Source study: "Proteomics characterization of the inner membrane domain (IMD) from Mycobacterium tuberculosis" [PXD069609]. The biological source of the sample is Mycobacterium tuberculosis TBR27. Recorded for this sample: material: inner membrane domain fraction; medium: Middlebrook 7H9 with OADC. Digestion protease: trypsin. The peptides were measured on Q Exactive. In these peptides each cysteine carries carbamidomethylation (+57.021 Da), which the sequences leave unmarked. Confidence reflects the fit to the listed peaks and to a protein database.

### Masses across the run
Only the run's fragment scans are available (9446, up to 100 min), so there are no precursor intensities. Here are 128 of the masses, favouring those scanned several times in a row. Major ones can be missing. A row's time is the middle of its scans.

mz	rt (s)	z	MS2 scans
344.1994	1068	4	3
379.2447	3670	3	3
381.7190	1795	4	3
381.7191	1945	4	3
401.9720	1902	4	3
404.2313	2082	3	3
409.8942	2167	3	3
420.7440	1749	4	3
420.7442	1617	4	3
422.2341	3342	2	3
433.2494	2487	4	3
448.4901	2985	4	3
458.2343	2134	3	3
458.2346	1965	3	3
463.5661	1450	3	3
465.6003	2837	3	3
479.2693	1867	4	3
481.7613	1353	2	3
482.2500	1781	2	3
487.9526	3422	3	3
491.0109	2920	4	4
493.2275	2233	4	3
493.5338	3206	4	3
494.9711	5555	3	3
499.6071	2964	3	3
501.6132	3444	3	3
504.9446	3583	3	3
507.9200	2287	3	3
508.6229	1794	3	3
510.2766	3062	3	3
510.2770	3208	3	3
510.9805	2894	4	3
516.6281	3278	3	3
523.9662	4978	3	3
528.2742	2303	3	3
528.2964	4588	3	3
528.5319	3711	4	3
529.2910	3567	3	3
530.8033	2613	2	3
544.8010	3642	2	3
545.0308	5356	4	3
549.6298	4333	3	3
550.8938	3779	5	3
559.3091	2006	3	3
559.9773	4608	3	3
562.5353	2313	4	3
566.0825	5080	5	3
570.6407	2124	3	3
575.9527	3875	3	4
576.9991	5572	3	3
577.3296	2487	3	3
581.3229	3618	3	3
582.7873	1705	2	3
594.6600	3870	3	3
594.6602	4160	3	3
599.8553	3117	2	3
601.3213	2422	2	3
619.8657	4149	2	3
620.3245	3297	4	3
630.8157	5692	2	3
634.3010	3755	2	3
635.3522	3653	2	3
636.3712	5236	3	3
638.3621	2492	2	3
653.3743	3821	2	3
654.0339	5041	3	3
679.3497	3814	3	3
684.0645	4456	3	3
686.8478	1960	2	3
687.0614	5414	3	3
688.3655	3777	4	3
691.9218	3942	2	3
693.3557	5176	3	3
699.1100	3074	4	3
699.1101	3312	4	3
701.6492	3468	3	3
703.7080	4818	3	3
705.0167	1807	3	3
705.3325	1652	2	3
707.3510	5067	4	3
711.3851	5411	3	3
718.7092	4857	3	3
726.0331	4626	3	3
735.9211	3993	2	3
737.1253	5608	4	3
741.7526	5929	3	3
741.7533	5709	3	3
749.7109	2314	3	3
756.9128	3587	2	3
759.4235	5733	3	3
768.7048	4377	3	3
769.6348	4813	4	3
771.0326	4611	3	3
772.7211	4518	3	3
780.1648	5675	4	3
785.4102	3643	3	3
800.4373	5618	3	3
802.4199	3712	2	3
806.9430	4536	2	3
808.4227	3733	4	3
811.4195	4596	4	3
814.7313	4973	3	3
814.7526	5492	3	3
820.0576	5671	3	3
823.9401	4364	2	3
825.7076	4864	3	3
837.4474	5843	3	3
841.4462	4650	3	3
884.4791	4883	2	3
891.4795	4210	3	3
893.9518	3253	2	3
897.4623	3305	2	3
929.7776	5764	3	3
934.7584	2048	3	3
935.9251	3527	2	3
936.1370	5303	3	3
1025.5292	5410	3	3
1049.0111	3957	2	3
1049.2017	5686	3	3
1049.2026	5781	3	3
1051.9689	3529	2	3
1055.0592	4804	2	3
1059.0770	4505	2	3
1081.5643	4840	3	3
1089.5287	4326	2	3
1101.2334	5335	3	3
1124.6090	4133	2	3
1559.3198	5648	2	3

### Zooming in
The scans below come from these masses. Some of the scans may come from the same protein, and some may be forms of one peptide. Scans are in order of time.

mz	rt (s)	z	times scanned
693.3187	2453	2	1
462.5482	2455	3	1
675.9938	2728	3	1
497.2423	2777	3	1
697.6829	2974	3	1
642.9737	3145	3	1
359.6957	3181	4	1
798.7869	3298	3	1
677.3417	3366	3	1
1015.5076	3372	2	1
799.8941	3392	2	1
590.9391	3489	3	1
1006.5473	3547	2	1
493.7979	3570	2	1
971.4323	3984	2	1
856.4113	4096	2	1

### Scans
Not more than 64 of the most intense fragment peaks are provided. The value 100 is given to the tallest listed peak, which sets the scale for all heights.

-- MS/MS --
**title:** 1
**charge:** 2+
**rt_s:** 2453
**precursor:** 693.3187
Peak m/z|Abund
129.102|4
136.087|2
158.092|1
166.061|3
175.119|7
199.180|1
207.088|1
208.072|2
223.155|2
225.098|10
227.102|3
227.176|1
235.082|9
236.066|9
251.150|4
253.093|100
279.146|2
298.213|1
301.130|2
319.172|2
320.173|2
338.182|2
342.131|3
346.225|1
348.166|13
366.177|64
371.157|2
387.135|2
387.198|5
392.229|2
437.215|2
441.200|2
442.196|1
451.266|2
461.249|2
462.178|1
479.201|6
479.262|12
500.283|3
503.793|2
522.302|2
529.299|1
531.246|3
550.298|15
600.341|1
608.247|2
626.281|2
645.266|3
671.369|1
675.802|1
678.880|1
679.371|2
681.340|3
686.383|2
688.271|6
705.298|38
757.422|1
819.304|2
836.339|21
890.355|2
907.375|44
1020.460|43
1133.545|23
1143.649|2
Call: DHLLAMPECSGR
Assignment confidence: very high
Alternatives: none in contention
Peaks accounted for: {"y1-NH3": 158.092, "y1": 175.119, "internal-LL-CO": 199.180, "internal-HL-CO": 223.155, "a2": 225.098, "internal-PE": 227.102, "internal-LL": 227.176, "b2-H2O": 235.082, "internal-HL": 251.150, "b2": 253.093, "internal-LLA": 298.213, "y3": 319.172, "a3": 338.182, "b3-H2O": 348.166, "b3": 366.177, "internal-PEC": 387.135, "a4": 451.266, "b4-H2O": 461.249, "y4-NH3": 462.178, "y4": 479.201, "b4": 479.262, "a5": 522.302, "b5": 550.298, "y5": 608.247, "b6": 681.340, "y6-NH3": 688.271, "y6": 705.298, "y7": 836.339, "y8-NH3": 890.355, "y8": 907.375, "y9": 1020.460, "y10": 1133.545}

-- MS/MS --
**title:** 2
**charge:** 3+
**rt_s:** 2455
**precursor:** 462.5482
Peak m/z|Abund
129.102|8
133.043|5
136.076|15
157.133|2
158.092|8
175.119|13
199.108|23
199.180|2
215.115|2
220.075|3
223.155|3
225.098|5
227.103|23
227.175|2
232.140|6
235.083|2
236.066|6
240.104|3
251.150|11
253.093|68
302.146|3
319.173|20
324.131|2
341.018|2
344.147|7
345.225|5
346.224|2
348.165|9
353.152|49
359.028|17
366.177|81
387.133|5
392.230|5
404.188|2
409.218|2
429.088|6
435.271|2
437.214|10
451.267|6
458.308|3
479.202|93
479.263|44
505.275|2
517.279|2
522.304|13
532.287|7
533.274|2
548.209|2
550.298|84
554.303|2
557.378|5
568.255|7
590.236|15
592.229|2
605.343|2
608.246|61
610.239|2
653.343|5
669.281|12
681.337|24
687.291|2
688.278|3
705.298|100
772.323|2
Same neutral mass as scan 1, in a different charge state and at about the same time. Shared peaks include scan 1's b4, b5, b6, y1, y3, y4, y5 and y6.
Call: DHLLAMPECSGR
Assignment confidence: very high
Alternatives: none in contention
Peaks accounted for: {"imm(C(cam))": 133.043, "y1-NH3": 158.092, "y1": 175.119, "internal-PE-CO": 199.108, "internal-LL-CO": 199.180, "y2-NH3": 215.115, "internal-HL-CO": 223.155, "a2": 225.098, "internal-PE": 227.103, "internal-LL": 227.175, "y2": 232.140, "b2-H2O": 235.083, "y4++": 240.104, "internal-HL": 251.150, "b2": 253.093, "y3-NH3": 302.146, "y3": 319.173, "y6-H2O++": 344.147, "b3-H2O": 348.165, "y6++": 353.152, "b3": 366.177, "internal-PEC": 387.133, "internal-HLLA": 435.271, "a4": 451.267, "y4": 479.202, "b4": 479.263, "a5": 522.304, "b5-H2O": 532.287, "b5": 550.298, "y5-H2O": 590.236, "y5": 608.246, "a6": 653.343, "b6": 681.337, "y6-H2O": 687.291, "y6-NH3": 688.278, "y6": 705.298}

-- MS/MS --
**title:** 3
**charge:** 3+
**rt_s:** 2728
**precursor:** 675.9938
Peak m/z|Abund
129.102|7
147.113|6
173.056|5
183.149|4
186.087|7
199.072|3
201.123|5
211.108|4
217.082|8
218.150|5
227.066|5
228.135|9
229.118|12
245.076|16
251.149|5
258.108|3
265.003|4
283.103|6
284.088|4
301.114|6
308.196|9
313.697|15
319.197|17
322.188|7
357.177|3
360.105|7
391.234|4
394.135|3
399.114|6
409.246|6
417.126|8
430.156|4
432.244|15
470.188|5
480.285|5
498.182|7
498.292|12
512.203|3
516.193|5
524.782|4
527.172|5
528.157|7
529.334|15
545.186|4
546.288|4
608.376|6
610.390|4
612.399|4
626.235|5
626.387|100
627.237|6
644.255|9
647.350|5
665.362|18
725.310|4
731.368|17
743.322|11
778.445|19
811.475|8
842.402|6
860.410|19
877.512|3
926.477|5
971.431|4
Call: VQEGDDVLDEDGQPPITAK
Assignment confidence: very high
Alternatives: none in contention
Peaks accounted for: {"y1-H2O": 129.102, "y1": 147.113, "internal-GD": 173.056, "internal-GQ": 186.087, "y2-NH3": 201.123, "b2-NH3": 211.108, "internal-DE-CO": 217.082, "y2": 218.150, "internal-DE-H2O": 227.066, "b2": 228.135, "internal-LD": 229.118, "internal-DE": 245.076, "internal-QE": 258.108, "internal-DGQ": 301.114, "internal-PPI": 308.196, "y6++": 313.697, "y3": 319.197, "b3": 357.177, "internal-DED": 360.105, "internal-PPIT": 409.246, "internal-EGDD": 417.126, "internal-QEGD": 430.156, "internal-PPITA": 480.285, "b5-NH3": 512.203, "y5": 529.334, "y6-H2O": 608.376, "b6-H2O": 626.235, "y6": 626.387, "b6": 644.255, "b7-H2O": 725.310, "b7": 743.322, "y8": 811.475, "b9": 971.431}

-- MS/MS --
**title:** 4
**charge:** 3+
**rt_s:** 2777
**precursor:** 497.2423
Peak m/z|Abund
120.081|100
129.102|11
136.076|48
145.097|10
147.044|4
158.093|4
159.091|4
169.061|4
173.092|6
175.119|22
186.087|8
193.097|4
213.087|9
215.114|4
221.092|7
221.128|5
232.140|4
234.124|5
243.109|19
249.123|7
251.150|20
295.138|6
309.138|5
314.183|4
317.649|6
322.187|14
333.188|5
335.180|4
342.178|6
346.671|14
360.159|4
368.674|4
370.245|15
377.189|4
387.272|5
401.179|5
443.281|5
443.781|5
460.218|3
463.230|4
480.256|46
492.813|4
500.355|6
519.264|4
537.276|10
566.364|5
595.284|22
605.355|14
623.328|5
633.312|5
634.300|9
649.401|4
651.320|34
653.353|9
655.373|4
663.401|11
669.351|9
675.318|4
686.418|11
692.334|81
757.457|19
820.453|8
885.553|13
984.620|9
Call: LHATNNFPDFTGR
Assignment confidence: very high
Alternatives: none in contention
Peaks accounted for: {"imm(F)": 120.081, "internal-AT-CO": 145.097, "y1-NH3": 158.093, "internal-AT": 173.092, "y1": 175.119, "internal-PD": 213.087, "y2-NH3": 215.114, "internal-FT-CO": 221.128, "y2": 232.140, "internal-FT": 249.123, "b2": 251.150, "b6-NH3++": 317.649, "b3": 322.187, "y3": 333.188, "y6++": 346.671, "internal-FPD": 360.159, "internal-ATNN": 401.179, "y4-NH3": 463.230, "y4": 480.256, "b5-H2O": 519.264, "b5": 537.276, "y5": 595.284, "a6": 623.328, "b6-H2O": 633.312, "b6-NH3": 634.300, "b6": 651.320, "y6": 692.334}

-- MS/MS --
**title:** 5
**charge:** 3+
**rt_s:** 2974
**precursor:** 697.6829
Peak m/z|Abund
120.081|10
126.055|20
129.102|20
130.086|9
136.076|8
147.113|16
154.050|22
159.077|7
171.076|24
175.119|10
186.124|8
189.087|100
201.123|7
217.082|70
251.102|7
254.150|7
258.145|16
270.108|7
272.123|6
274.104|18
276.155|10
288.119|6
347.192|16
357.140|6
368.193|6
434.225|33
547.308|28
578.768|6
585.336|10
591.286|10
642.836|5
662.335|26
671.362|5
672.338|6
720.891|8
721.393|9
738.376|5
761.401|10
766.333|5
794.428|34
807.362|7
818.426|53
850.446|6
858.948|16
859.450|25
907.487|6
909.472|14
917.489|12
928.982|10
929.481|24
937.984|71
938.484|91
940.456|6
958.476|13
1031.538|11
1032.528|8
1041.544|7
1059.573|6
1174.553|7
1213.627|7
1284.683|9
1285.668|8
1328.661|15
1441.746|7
Call: SEGTEFRPGVNVGVDISAEK
Assignment confidence: very high
Alternatives: none in contention
Peaks accounted for: {"imm(F)": 120.081, "y1-H2O": 129.102, "y1-NH3": 130.086, "y1": 147.113, "internal-GT": 159.077, "a2": 189.087, "internal-IS": 201.123, "b2": 217.082, "internal-PGV": 254.150, "y2-H2O": 258.145, "internal-EGT-H2O": 270.108, "internal-GVD": 272.123, "b3": 274.104, "y2": 276.155, "internal-EGT": 288.119, "y3": 347.192, "b4-H2O": 357.140, "internal-PGVN": 368.193, "y4": 434.225, "y5": 547.308, "b11-H2O++": 578.768, "y13++": 642.836, "y6": 662.335, "y14++": 720.891, "y14++ iso1": 721.393, "y7": 761.401, "y15++": 794.428, "b7": 807.362, "y8": 818.426, "y16++": 858.948, "y16++ iso1": 859.450, "y17++": 909.472, "y9": 917.489, "y18-H2O++": 928.982, "y18++": 937.984, "y18++ iso1": 938.484, "y10": 1031.538, "y10 iso1": 1032.528, "b11": 1174.553, "y13": 1284.683, "y13 iso1": 1285.668}

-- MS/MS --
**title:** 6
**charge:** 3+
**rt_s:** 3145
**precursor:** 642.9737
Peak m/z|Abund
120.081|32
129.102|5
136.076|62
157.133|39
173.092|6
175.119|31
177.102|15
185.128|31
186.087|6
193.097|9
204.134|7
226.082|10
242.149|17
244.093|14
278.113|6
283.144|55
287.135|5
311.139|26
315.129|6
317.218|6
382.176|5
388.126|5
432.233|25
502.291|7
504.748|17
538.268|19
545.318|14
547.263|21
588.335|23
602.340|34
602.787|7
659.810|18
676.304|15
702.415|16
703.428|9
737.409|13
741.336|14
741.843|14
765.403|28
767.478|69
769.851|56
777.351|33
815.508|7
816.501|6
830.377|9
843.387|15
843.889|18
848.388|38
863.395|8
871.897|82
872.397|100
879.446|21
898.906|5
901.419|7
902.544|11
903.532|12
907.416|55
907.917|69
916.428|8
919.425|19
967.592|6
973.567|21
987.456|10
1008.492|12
Call: IAGFGYNEAATEDAWRR
Assignment confidence: moderate
Alternatives: RIAGFGYNEAATEDAWR (very low)
Fragments explained for the first candidate: {"imm(F)": 120.081, "imm(Y)": 136.076, "a2": 157.133, "y1": 175.119, "b2": 185.128, "b3": 242.149, "internal-NEA": 315.129, "y9++": 538.268, "y4": 588.335, "y10++": 602.787, "y11++": 659.810, "y12++": 741.336, "y12++ iso1": 741.843, "y13++": 769.851, "y14++": 843.387, "y14++ iso1": 843.889, "y15++": 871.897, "y15++ iso1": 872.397, "y16-NH3++": 898.906, "y16++": 907.416, "y16++ iso1": 907.917, "y7-NH3": 916.428, "y8-NH3": 987.456}
Likely interfering peptide: YFASLVTGQVAK (2+), giving b2 311.139, y3 317.218, b3 382.176, y5 502.291, y7 702.415, y8 815.508, y10 973.567

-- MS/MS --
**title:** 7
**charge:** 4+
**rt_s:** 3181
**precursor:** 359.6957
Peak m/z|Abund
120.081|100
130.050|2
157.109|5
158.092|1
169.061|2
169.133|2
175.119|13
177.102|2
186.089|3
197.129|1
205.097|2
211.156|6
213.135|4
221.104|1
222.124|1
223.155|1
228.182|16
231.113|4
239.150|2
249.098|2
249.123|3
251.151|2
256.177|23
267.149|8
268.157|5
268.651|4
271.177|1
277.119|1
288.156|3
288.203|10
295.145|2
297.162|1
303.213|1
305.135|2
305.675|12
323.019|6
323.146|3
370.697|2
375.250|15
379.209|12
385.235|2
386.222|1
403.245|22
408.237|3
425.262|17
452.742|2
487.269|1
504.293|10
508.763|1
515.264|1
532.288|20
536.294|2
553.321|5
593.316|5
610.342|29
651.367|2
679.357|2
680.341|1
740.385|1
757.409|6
Call: RVFEFFGQHLR
Assignment confidence: very high
Alternatives: none in contention
Peaks accounted for: {"b2-NH3++": 120.081, "y1-H2O": 157.109, "y1-NH3": 158.092, "y1": 175.119, "internal-FG-CO": 177.102, "internal-GQ": 186.089, "internal-FG": 205.097, "y3++": 213.135, "internal-HL-CO": 223.155, "a2": 228.182, "b2-NH3": 239.150, "internal-FE-CO": 249.123, "internal-HL": 251.151, "b2": 256.177, "internal-FF-CO": 267.149, "y4-NH3++": 268.651, "y2-NH3": 271.177, "internal-FE": 277.119, "y2": 288.203, "internal-FF": 295.145, "y5-NH3++": 297.162, "y5++": 305.675, "internal-GQH": 323.146, "y6-NH3++": 370.697, "a3": 375.250, "y6++": 379.209, "b3-H2O": 385.235, "b3-NH3": 386.222, "b3": 403.245, "y3-NH3": 408.237, "y3": 425.262, "y7++": 452.742, "a4": 504.293, "b4-NH3": 515.264, "b4": 532.288, "y4-NH3": 536.294, "y4": 553.321, "y5-NH3": 593.316, "y5": 610.342, "a5": 651.367, "b5": 679.357, "y6-NH3": 740.385, "y6": 757.409}

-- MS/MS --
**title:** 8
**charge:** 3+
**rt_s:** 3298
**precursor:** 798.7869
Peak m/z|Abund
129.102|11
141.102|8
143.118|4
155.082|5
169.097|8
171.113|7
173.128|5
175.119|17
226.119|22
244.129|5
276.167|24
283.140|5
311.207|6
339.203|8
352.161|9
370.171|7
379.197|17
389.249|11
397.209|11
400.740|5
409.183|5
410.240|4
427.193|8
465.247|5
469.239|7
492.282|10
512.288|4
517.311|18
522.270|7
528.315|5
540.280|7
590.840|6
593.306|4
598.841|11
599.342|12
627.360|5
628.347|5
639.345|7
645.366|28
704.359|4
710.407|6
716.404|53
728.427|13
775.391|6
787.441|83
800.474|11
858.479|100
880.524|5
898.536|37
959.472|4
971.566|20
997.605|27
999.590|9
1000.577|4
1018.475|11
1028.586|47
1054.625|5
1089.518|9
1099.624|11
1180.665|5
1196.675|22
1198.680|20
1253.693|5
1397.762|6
Call: KLTGQTVAVVGSGPAGLAAAQQLTR
Assignment confidence: very high
Alternatives: none in contention
Peaks accounted for: {"internal-PA-CO": 141.102, "internal-VA-CO": 143.118, "internal-GP": 155.082, "internal-PA": 169.097, "internal-VA": 171.113, "y1": 175.119, "internal-GPA": 226.119, "internal-VGS": 244.129, "y2": 276.167, "internal-GPAG": 283.140, "internal-PAGL": 339.203, "y3": 389.249, "internal-PAGLA": 410.240, "y4": 517.311, "b5": 528.315, "b13-H2O++": 590.840, "y12++": 598.841, "y12++ iso1": 599.342, "y5-NH3": 628.347, "y5": 645.366, "y6": 716.404, "b7": 728.427, "y7": 787.441, "y8": 858.479, "b9-H2O": 880.524, "b9": 898.536, "y9": 971.566, "b10": 997.605, "y10": 1028.586, "b11": 1054.625, "y11": 1099.624, "b13-H2O": 1180.665, "y12": 1196.675, "b13": 1198.680, "y13": 1253.693, "y15": 1397.762}

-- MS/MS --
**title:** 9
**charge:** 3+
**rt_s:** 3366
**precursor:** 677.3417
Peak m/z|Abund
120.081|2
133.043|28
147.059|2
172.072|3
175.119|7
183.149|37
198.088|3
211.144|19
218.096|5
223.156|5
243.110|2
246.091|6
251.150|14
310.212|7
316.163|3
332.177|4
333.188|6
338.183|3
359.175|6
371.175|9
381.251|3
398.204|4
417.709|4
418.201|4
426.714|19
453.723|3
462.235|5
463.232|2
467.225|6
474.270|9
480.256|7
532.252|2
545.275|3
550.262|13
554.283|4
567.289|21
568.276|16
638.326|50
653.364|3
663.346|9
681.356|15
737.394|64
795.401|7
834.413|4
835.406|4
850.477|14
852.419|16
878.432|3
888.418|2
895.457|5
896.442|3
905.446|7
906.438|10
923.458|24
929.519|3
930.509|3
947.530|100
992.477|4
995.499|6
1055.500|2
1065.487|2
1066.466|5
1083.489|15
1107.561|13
Call: HLSETLNGACPIVASFGTR
Assignment confidence: very high
Alternatives: none in contention
Peaks accounted for: {"imm(F)": 120.081, "imm(C(cam))": 133.043, "internal-NG": 172.072, "y1": 175.119, "internal-PI-CO": 183.149, "internal-PI": 211.144, "a2": 223.156, "internal-NGA": 243.110, "b2": 251.150, "internal-PIV": 310.212, "y3-NH3": 316.163, "b6-H2O++": 332.177, "y3": 333.188, "b3": 338.183, "internal-CPI": 371.175, "internal-PIVA": 381.251, "b7++": 398.204, "b8-H2O++": 417.709, "b8-NH3++": 418.201, "b8++": 426.714, "b9-NH3++": 453.723, "b9++": 462.235, "y4-NH3": 463.232, "b4": 467.225, "y9++": 474.270, "y4": 480.256, "y10-H2O++": 545.275, "b5-H2O": 550.262, "y10++": 554.283, "y5": 567.289, "b5": 568.276, "y6": 638.326, "a6": 653.364, "b6-H2O": 663.346, "b6": 681.356, "y7": 737.394, "b7": 795.401, "b8-H2O": 834.413, "b8-H2O iso1": 835.406, "y8": 850.477, "b8": 852.419, "a9": 895.457, "b9-H2O": 905.446, "b9-NH3": 906.438, "b9": 923.458, "y9-H2O": 929.519, "y9-NH3": 930.509, "y9": 947.530, "a10": 1055.500, "b10-H2O": 1065.487, "b10-NH3": 1066.466, "b10": 1083.489, "y10": 1107.561}

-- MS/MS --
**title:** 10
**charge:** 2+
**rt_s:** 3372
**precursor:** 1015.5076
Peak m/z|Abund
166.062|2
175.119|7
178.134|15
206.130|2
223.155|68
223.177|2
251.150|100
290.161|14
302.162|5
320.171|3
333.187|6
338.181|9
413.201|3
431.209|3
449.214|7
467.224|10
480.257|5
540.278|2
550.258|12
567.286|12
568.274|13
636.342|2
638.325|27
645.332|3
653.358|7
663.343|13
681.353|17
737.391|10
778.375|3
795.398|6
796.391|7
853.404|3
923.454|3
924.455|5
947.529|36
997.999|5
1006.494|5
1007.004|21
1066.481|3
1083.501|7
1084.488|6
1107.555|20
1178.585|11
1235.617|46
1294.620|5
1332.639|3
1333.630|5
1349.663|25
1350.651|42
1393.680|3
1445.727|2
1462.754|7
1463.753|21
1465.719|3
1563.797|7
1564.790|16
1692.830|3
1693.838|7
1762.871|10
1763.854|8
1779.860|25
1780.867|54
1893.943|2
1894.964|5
The same neutral mass as scan 9, at another charge and at about the same time. Recurring here: that scan's y1, y3, y4, y5, y6, y7, y9 and y10.
Call: HLSETLNGACPIVASFGTR
Assignment confidence: very high
Alternatives: none in contention
Peaks accounted for: {"y1": 175.119, "a2": 223.155, "b2": 251.150, "b3-H2O": 320.171, "y3": 333.187, "b3": 338.181, "internal-LSET": 431.209, "b4-H2O": 449.214, "b4": 467.224, "y4": 480.257, "a5": 540.278, "b5-H2O": 550.258, "y5": 567.286, "b5": 568.274, "y6": 638.325, "a6": 653.358, "b6-H2O": 663.343, "b6": 681.353, "y7": 737.391, "b7-NH3": 778.375, "b7": 795.398, "b9": 923.454, "y9": 947.529, "parent-H2O++": 1006.494, "parent-NH3++": 1007.004, "b10": 1083.501, "b10 iso1": 1084.488, "y10": 1107.555, "y11": 1178.585, "y12": 1235.617, "y13-NH3": 1332.639, "y13": 1349.663, "b14-H2O": 1445.727, "y14": 1462.754, "y15": 1563.797, "y16": 1692.830, "y17": 1779.860}

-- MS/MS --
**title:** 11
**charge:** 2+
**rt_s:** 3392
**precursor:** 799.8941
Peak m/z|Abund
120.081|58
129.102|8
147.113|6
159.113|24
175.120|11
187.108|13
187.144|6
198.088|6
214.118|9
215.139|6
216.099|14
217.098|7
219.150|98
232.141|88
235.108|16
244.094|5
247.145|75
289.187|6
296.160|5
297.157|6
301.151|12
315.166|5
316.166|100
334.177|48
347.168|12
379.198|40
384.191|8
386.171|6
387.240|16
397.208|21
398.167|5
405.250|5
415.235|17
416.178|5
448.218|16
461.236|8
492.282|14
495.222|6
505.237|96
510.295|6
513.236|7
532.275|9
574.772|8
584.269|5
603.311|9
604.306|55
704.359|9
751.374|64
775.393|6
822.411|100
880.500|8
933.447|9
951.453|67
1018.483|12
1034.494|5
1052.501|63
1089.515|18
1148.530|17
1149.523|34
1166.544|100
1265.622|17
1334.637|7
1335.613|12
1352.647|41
Call: VFSVNTEAFVGTDGR
Assignment confidence: very high
Alternatives: none in contention
Peaks accounted for: {"imm(F)": 120.081, "internal-SV-CO": 159.113, "y1": 175.120, "internal-SV": 187.108, "internal-NT-H2O": 198.088, "internal-VN": 214.118, "internal-NT": 216.099, "internal-FS-H2O": 217.098, "a2": 219.150, "y2": 232.141, "internal-FS": 235.108, "b2": 247.145, "internal-VNT-H2O": 297.157, "internal-SVN": 301.151, "internal-VNT": 315.166, "b3-H2O": 316.166, "b3": 334.177, "y3": 347.168, "b4-H2O": 415.235, "internal-NTEA": 416.178, "y4": 448.218, "y5": 505.237, "y11-H2O++": 574.772, "y6": 604.306, "y7": 751.374, "y8": 822.411, "y9-H2O": 933.447, "y9": 951.453, "y10-H2O": 1034.494, "y10": 1052.501, "y11-H2O": 1148.530, "y11-NH3": 1149.523, "y11": 1166.544, "y12": 1265.622, "y13-H2O": 1334.637, "y13-NH3": 1335.613, "y13": 1352.647}

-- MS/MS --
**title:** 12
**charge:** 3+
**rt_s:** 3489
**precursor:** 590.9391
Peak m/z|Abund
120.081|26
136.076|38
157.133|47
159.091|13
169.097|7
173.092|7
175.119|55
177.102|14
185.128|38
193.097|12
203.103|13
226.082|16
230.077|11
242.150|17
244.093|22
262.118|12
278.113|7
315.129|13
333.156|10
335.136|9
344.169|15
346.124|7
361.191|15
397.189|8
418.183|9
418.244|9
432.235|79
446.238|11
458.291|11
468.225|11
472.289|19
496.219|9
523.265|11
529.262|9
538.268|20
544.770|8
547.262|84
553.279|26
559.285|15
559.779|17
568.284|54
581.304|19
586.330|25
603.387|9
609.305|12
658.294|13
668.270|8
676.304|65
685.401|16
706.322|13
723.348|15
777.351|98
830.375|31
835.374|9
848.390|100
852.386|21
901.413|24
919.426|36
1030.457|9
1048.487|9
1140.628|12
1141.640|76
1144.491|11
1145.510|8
Call: IAGFGYNEAATEDAWR
Assignment confidence: very high
Alternatives: none in contention
Peaks accounted for: {"imm(F)": 120.081, "imm(Y)": 136.076, "a2": 157.133, "imm(W)": 159.091, "internal-AT": 173.092, "y1": 175.119, "b2": 185.128, "internal-NE-H2O": 226.082, "b3": 242.150, "internal-NE": 244.093, "internal-GFG": 262.118, "internal-YN": 278.113, "internal-NEA": 315.129, "internal-AGFG": 333.156, "internal-GYN": 335.136, "y2-NH3": 344.169, "internal-TED": 346.124, "a5": 418.244, "y3": 432.235, "b5": 446.238, "y4": 547.262, "a6": 581.304, "b6": 609.305, "y5-H2O": 658.294, "y5": 676.304, "b7-NH3": 706.322, "b7": 723.348, "y6": 777.351, "y7-H2O": 830.375, "y7": 848.390, "b8": 852.386, "y8-H2O": 901.413, "y8": 919.426, "y9-H2O": 1030.457}

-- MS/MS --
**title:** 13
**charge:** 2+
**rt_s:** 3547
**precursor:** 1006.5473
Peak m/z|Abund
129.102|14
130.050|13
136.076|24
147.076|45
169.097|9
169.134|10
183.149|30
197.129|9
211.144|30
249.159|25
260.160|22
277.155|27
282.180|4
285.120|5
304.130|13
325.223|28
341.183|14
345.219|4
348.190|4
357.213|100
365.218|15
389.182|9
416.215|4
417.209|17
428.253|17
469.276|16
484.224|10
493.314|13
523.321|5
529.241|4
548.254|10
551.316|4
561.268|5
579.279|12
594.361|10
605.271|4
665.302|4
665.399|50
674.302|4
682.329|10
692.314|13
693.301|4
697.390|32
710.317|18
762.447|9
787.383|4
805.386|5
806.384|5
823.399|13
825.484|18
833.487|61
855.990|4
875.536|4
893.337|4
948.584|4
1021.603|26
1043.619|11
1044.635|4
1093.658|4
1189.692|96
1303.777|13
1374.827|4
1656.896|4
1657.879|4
Call: YLMGSSALPAPVKPTAAPLQ
Assignment confidence: very high
Alternatives: none in contention
Peaks accounted for: {"y1-NH3": 130.050, "imm(Y)": 136.076, "y1": 147.076, "internal-PA": 169.097, "internal-PV-CO": 169.134, "internal-LP-CO": 183.149, "internal-PV": 197.129, "internal-LP": 211.144, "a2": 249.159, "y2": 260.160, "b2": 277.155, "internal-ALP": 282.180, "internal-PVK": 325.223, "internal-PTAA": 341.183, "y3": 357.213, "internal-PAPV": 365.218, "internal-LMGS": 389.182, "y4": 428.253, "internal-PAPVK": 493.314, "internal-PVKPT": 523.321, "internal-PTAAPL": 551.316, "internal-PVKPTA": 594.361, "a7": 682.329, "b7-H2O": 692.314, "y7": 697.390, "b7": 710.317, "b8-H2O": 805.386, "b8": 823.399, "y8": 825.484, "y10": 1021.603, "y12": 1189.692}

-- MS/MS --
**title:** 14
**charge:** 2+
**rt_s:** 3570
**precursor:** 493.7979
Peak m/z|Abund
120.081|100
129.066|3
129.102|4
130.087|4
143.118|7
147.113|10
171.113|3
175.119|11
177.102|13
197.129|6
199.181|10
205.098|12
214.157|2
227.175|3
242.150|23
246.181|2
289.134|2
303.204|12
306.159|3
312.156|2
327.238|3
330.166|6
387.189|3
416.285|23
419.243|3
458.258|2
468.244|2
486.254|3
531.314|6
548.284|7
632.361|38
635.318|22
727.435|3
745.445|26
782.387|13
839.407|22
Call: AGLLTDLGVK
Assignment confidence: very high
Alternatives: none in contention
Peaks accounted for: {"b2": 129.066, "y1-H2O": 129.102, "y1-NH3": 130.087, "y1": 147.113, "a3": 214.157, "b3": 242.150, "y2": 246.181, "y3": 303.204, "internal-LTD-H2O": 312.156, "internal-LTD": 330.166, "internal-TDLG": 387.189, "y4": 416.285, "y5": 531.314, "y6": 632.361, "y7-H2O": 727.435, "y7": 745.445}
Likely interfering peptide: FGFSEIMR (2+), giving y1 175.119, b2 205.098, y2 306.159, y3 419.243, y4 548.284, y5 635.318, y6 782.387, y7 839.407

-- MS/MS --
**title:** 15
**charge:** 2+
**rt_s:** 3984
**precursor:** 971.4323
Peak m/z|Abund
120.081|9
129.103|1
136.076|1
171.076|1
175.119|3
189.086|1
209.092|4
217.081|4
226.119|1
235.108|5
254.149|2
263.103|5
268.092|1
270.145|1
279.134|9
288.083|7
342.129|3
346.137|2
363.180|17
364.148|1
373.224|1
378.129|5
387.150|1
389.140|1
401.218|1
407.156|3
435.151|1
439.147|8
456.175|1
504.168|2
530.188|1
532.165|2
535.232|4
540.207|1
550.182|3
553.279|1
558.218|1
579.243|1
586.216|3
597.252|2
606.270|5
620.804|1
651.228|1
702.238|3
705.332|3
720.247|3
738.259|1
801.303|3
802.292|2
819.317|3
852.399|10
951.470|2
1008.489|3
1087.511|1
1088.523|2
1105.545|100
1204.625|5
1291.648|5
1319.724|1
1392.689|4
Call: GDDFDTSVPGVFVAGDMGR
Assignment confidence: very high
Alternatives: none in contention
Peaks accounted for: {"imm(F)": 120.081, "internal-TS-H2O": 171.076, "y1": 175.119, "internal-TS": 189.086, "internal-DT": 217.081, "internal-DF-CO": 235.108, "internal-VPG": 254.149, "internal-DF": 263.103, "b3": 288.083, "internal-FDT-H2O": 346.137, "y3": 363.180, "internal-FDT": 364.148, "internal-DDF": 378.129, "internal-PGVF": 401.218, "a4": 407.156, "b4": 435.151, "b5-H2O": 532.165, "y5": 535.232, "b5": 550.182, "y11++": 553.279, "y6": 606.270, "b6": 651.228, "y7": 705.332, "b7-H2O": 720.247, "b7": 738.259, "b8-H2O": 819.317, "y8": 852.399, "y9": 951.470, "y10": 1008.489, "y11-NH3": 1088.523, "y11": 1105.545, "y12": 1204.625, "y13": 1291.648, "y14": 1392.689}

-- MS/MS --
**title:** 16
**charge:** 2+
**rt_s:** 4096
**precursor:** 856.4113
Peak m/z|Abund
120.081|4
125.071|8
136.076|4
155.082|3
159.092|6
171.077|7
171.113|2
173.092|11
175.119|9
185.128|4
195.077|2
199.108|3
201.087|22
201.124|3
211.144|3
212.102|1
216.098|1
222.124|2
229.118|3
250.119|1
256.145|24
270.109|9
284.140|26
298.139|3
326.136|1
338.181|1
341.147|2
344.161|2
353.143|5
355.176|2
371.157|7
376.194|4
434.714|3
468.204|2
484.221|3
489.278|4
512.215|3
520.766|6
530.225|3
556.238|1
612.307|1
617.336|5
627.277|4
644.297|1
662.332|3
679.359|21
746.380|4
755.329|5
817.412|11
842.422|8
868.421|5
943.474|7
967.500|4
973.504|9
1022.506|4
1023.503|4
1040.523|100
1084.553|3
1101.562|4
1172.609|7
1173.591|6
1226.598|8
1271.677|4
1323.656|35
Call: AESTPWPTYPLMYR
Assignment confidence: very high
Alternatives: none in contention
Peaks accounted for: {"imm(Y)": 136.076, "imm(W)": 159.092, "internal-TP-CO": 171.113, "a2": 173.092, "y1": 175.119, "internal-TP": 199.108, "b2": 201.087, "internal-PL": 211.144, "internal-PW-CO": 256.145, "b3-H2O": 270.109, "internal-PW": 284.140, "y2": 338.181, "b4-H2O": 371.157, "b5-H2O": 468.204, "y8++": 520.766, "y10++": 662.332, "y5": 679.359, "y6": 842.422, "y7": 943.474, "y8-H2O": 1022.506, "y8-NH3": 1023.503, "y8": 1040.523, "y9": 1226.598, "y10": 1323.656}

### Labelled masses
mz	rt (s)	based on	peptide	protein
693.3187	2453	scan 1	DHLLAMPECSGR	Conserved protein (O86353)
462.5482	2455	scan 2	DHLLAMPECSGR	Conserved protein (O86353)
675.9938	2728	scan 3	VQEGDDVLDEDGQPPITAK	gltD
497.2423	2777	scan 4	LHATNNFPDFTGR	gltD
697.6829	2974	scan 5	SEGTEFRPGVNVGVDISAEK	gltD
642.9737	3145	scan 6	IAGFGYNEAATEDAWRR (uncertain)	-
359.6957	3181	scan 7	RVFEFFGQHLR	Conserved protein (O86353)
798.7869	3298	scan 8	KLTGQTVAVVGSGPAGLAAAQQLTR	gltD
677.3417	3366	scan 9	HLSETLNGACPIVASFGTR	Conserved protein (O86353)
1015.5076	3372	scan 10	HLSETLNGACPIVASFGTR	Conserved protein (O86353)
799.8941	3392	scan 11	VFSVNTEAFVGTDGR	gltD
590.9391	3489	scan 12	IAGFGYNEAATEDAWR	Conserved protein (O86353)
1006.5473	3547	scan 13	YLMGSSALPAPVKPTAAPLQ	gltD
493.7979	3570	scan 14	AGLLTDLGVK	gltD
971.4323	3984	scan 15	GDDFDTSVPGVFVAGDMGR	gltD
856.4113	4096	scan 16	AESTPWPTYPLMYR	gltD

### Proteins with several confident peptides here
- Scans 1, 2, 7, 9, 10 and 12: 4 peptides of Conserved protein (Rv2054, O86353). These scans cover residues 94-105, 140-158 and 204-230 of its 237 residues.
- Scans 3, 4, 5, 8, 11, 13, 14, 15 and 16: 9 peptides of Glutamate synthase [NADPH] small chain (gltD, P9WN19). These scans cover residues 84-96, 141-165, 206-225, 268-286, 328-341, 353-367, 410-419, 429-447 and 469-488 of its 488 residues.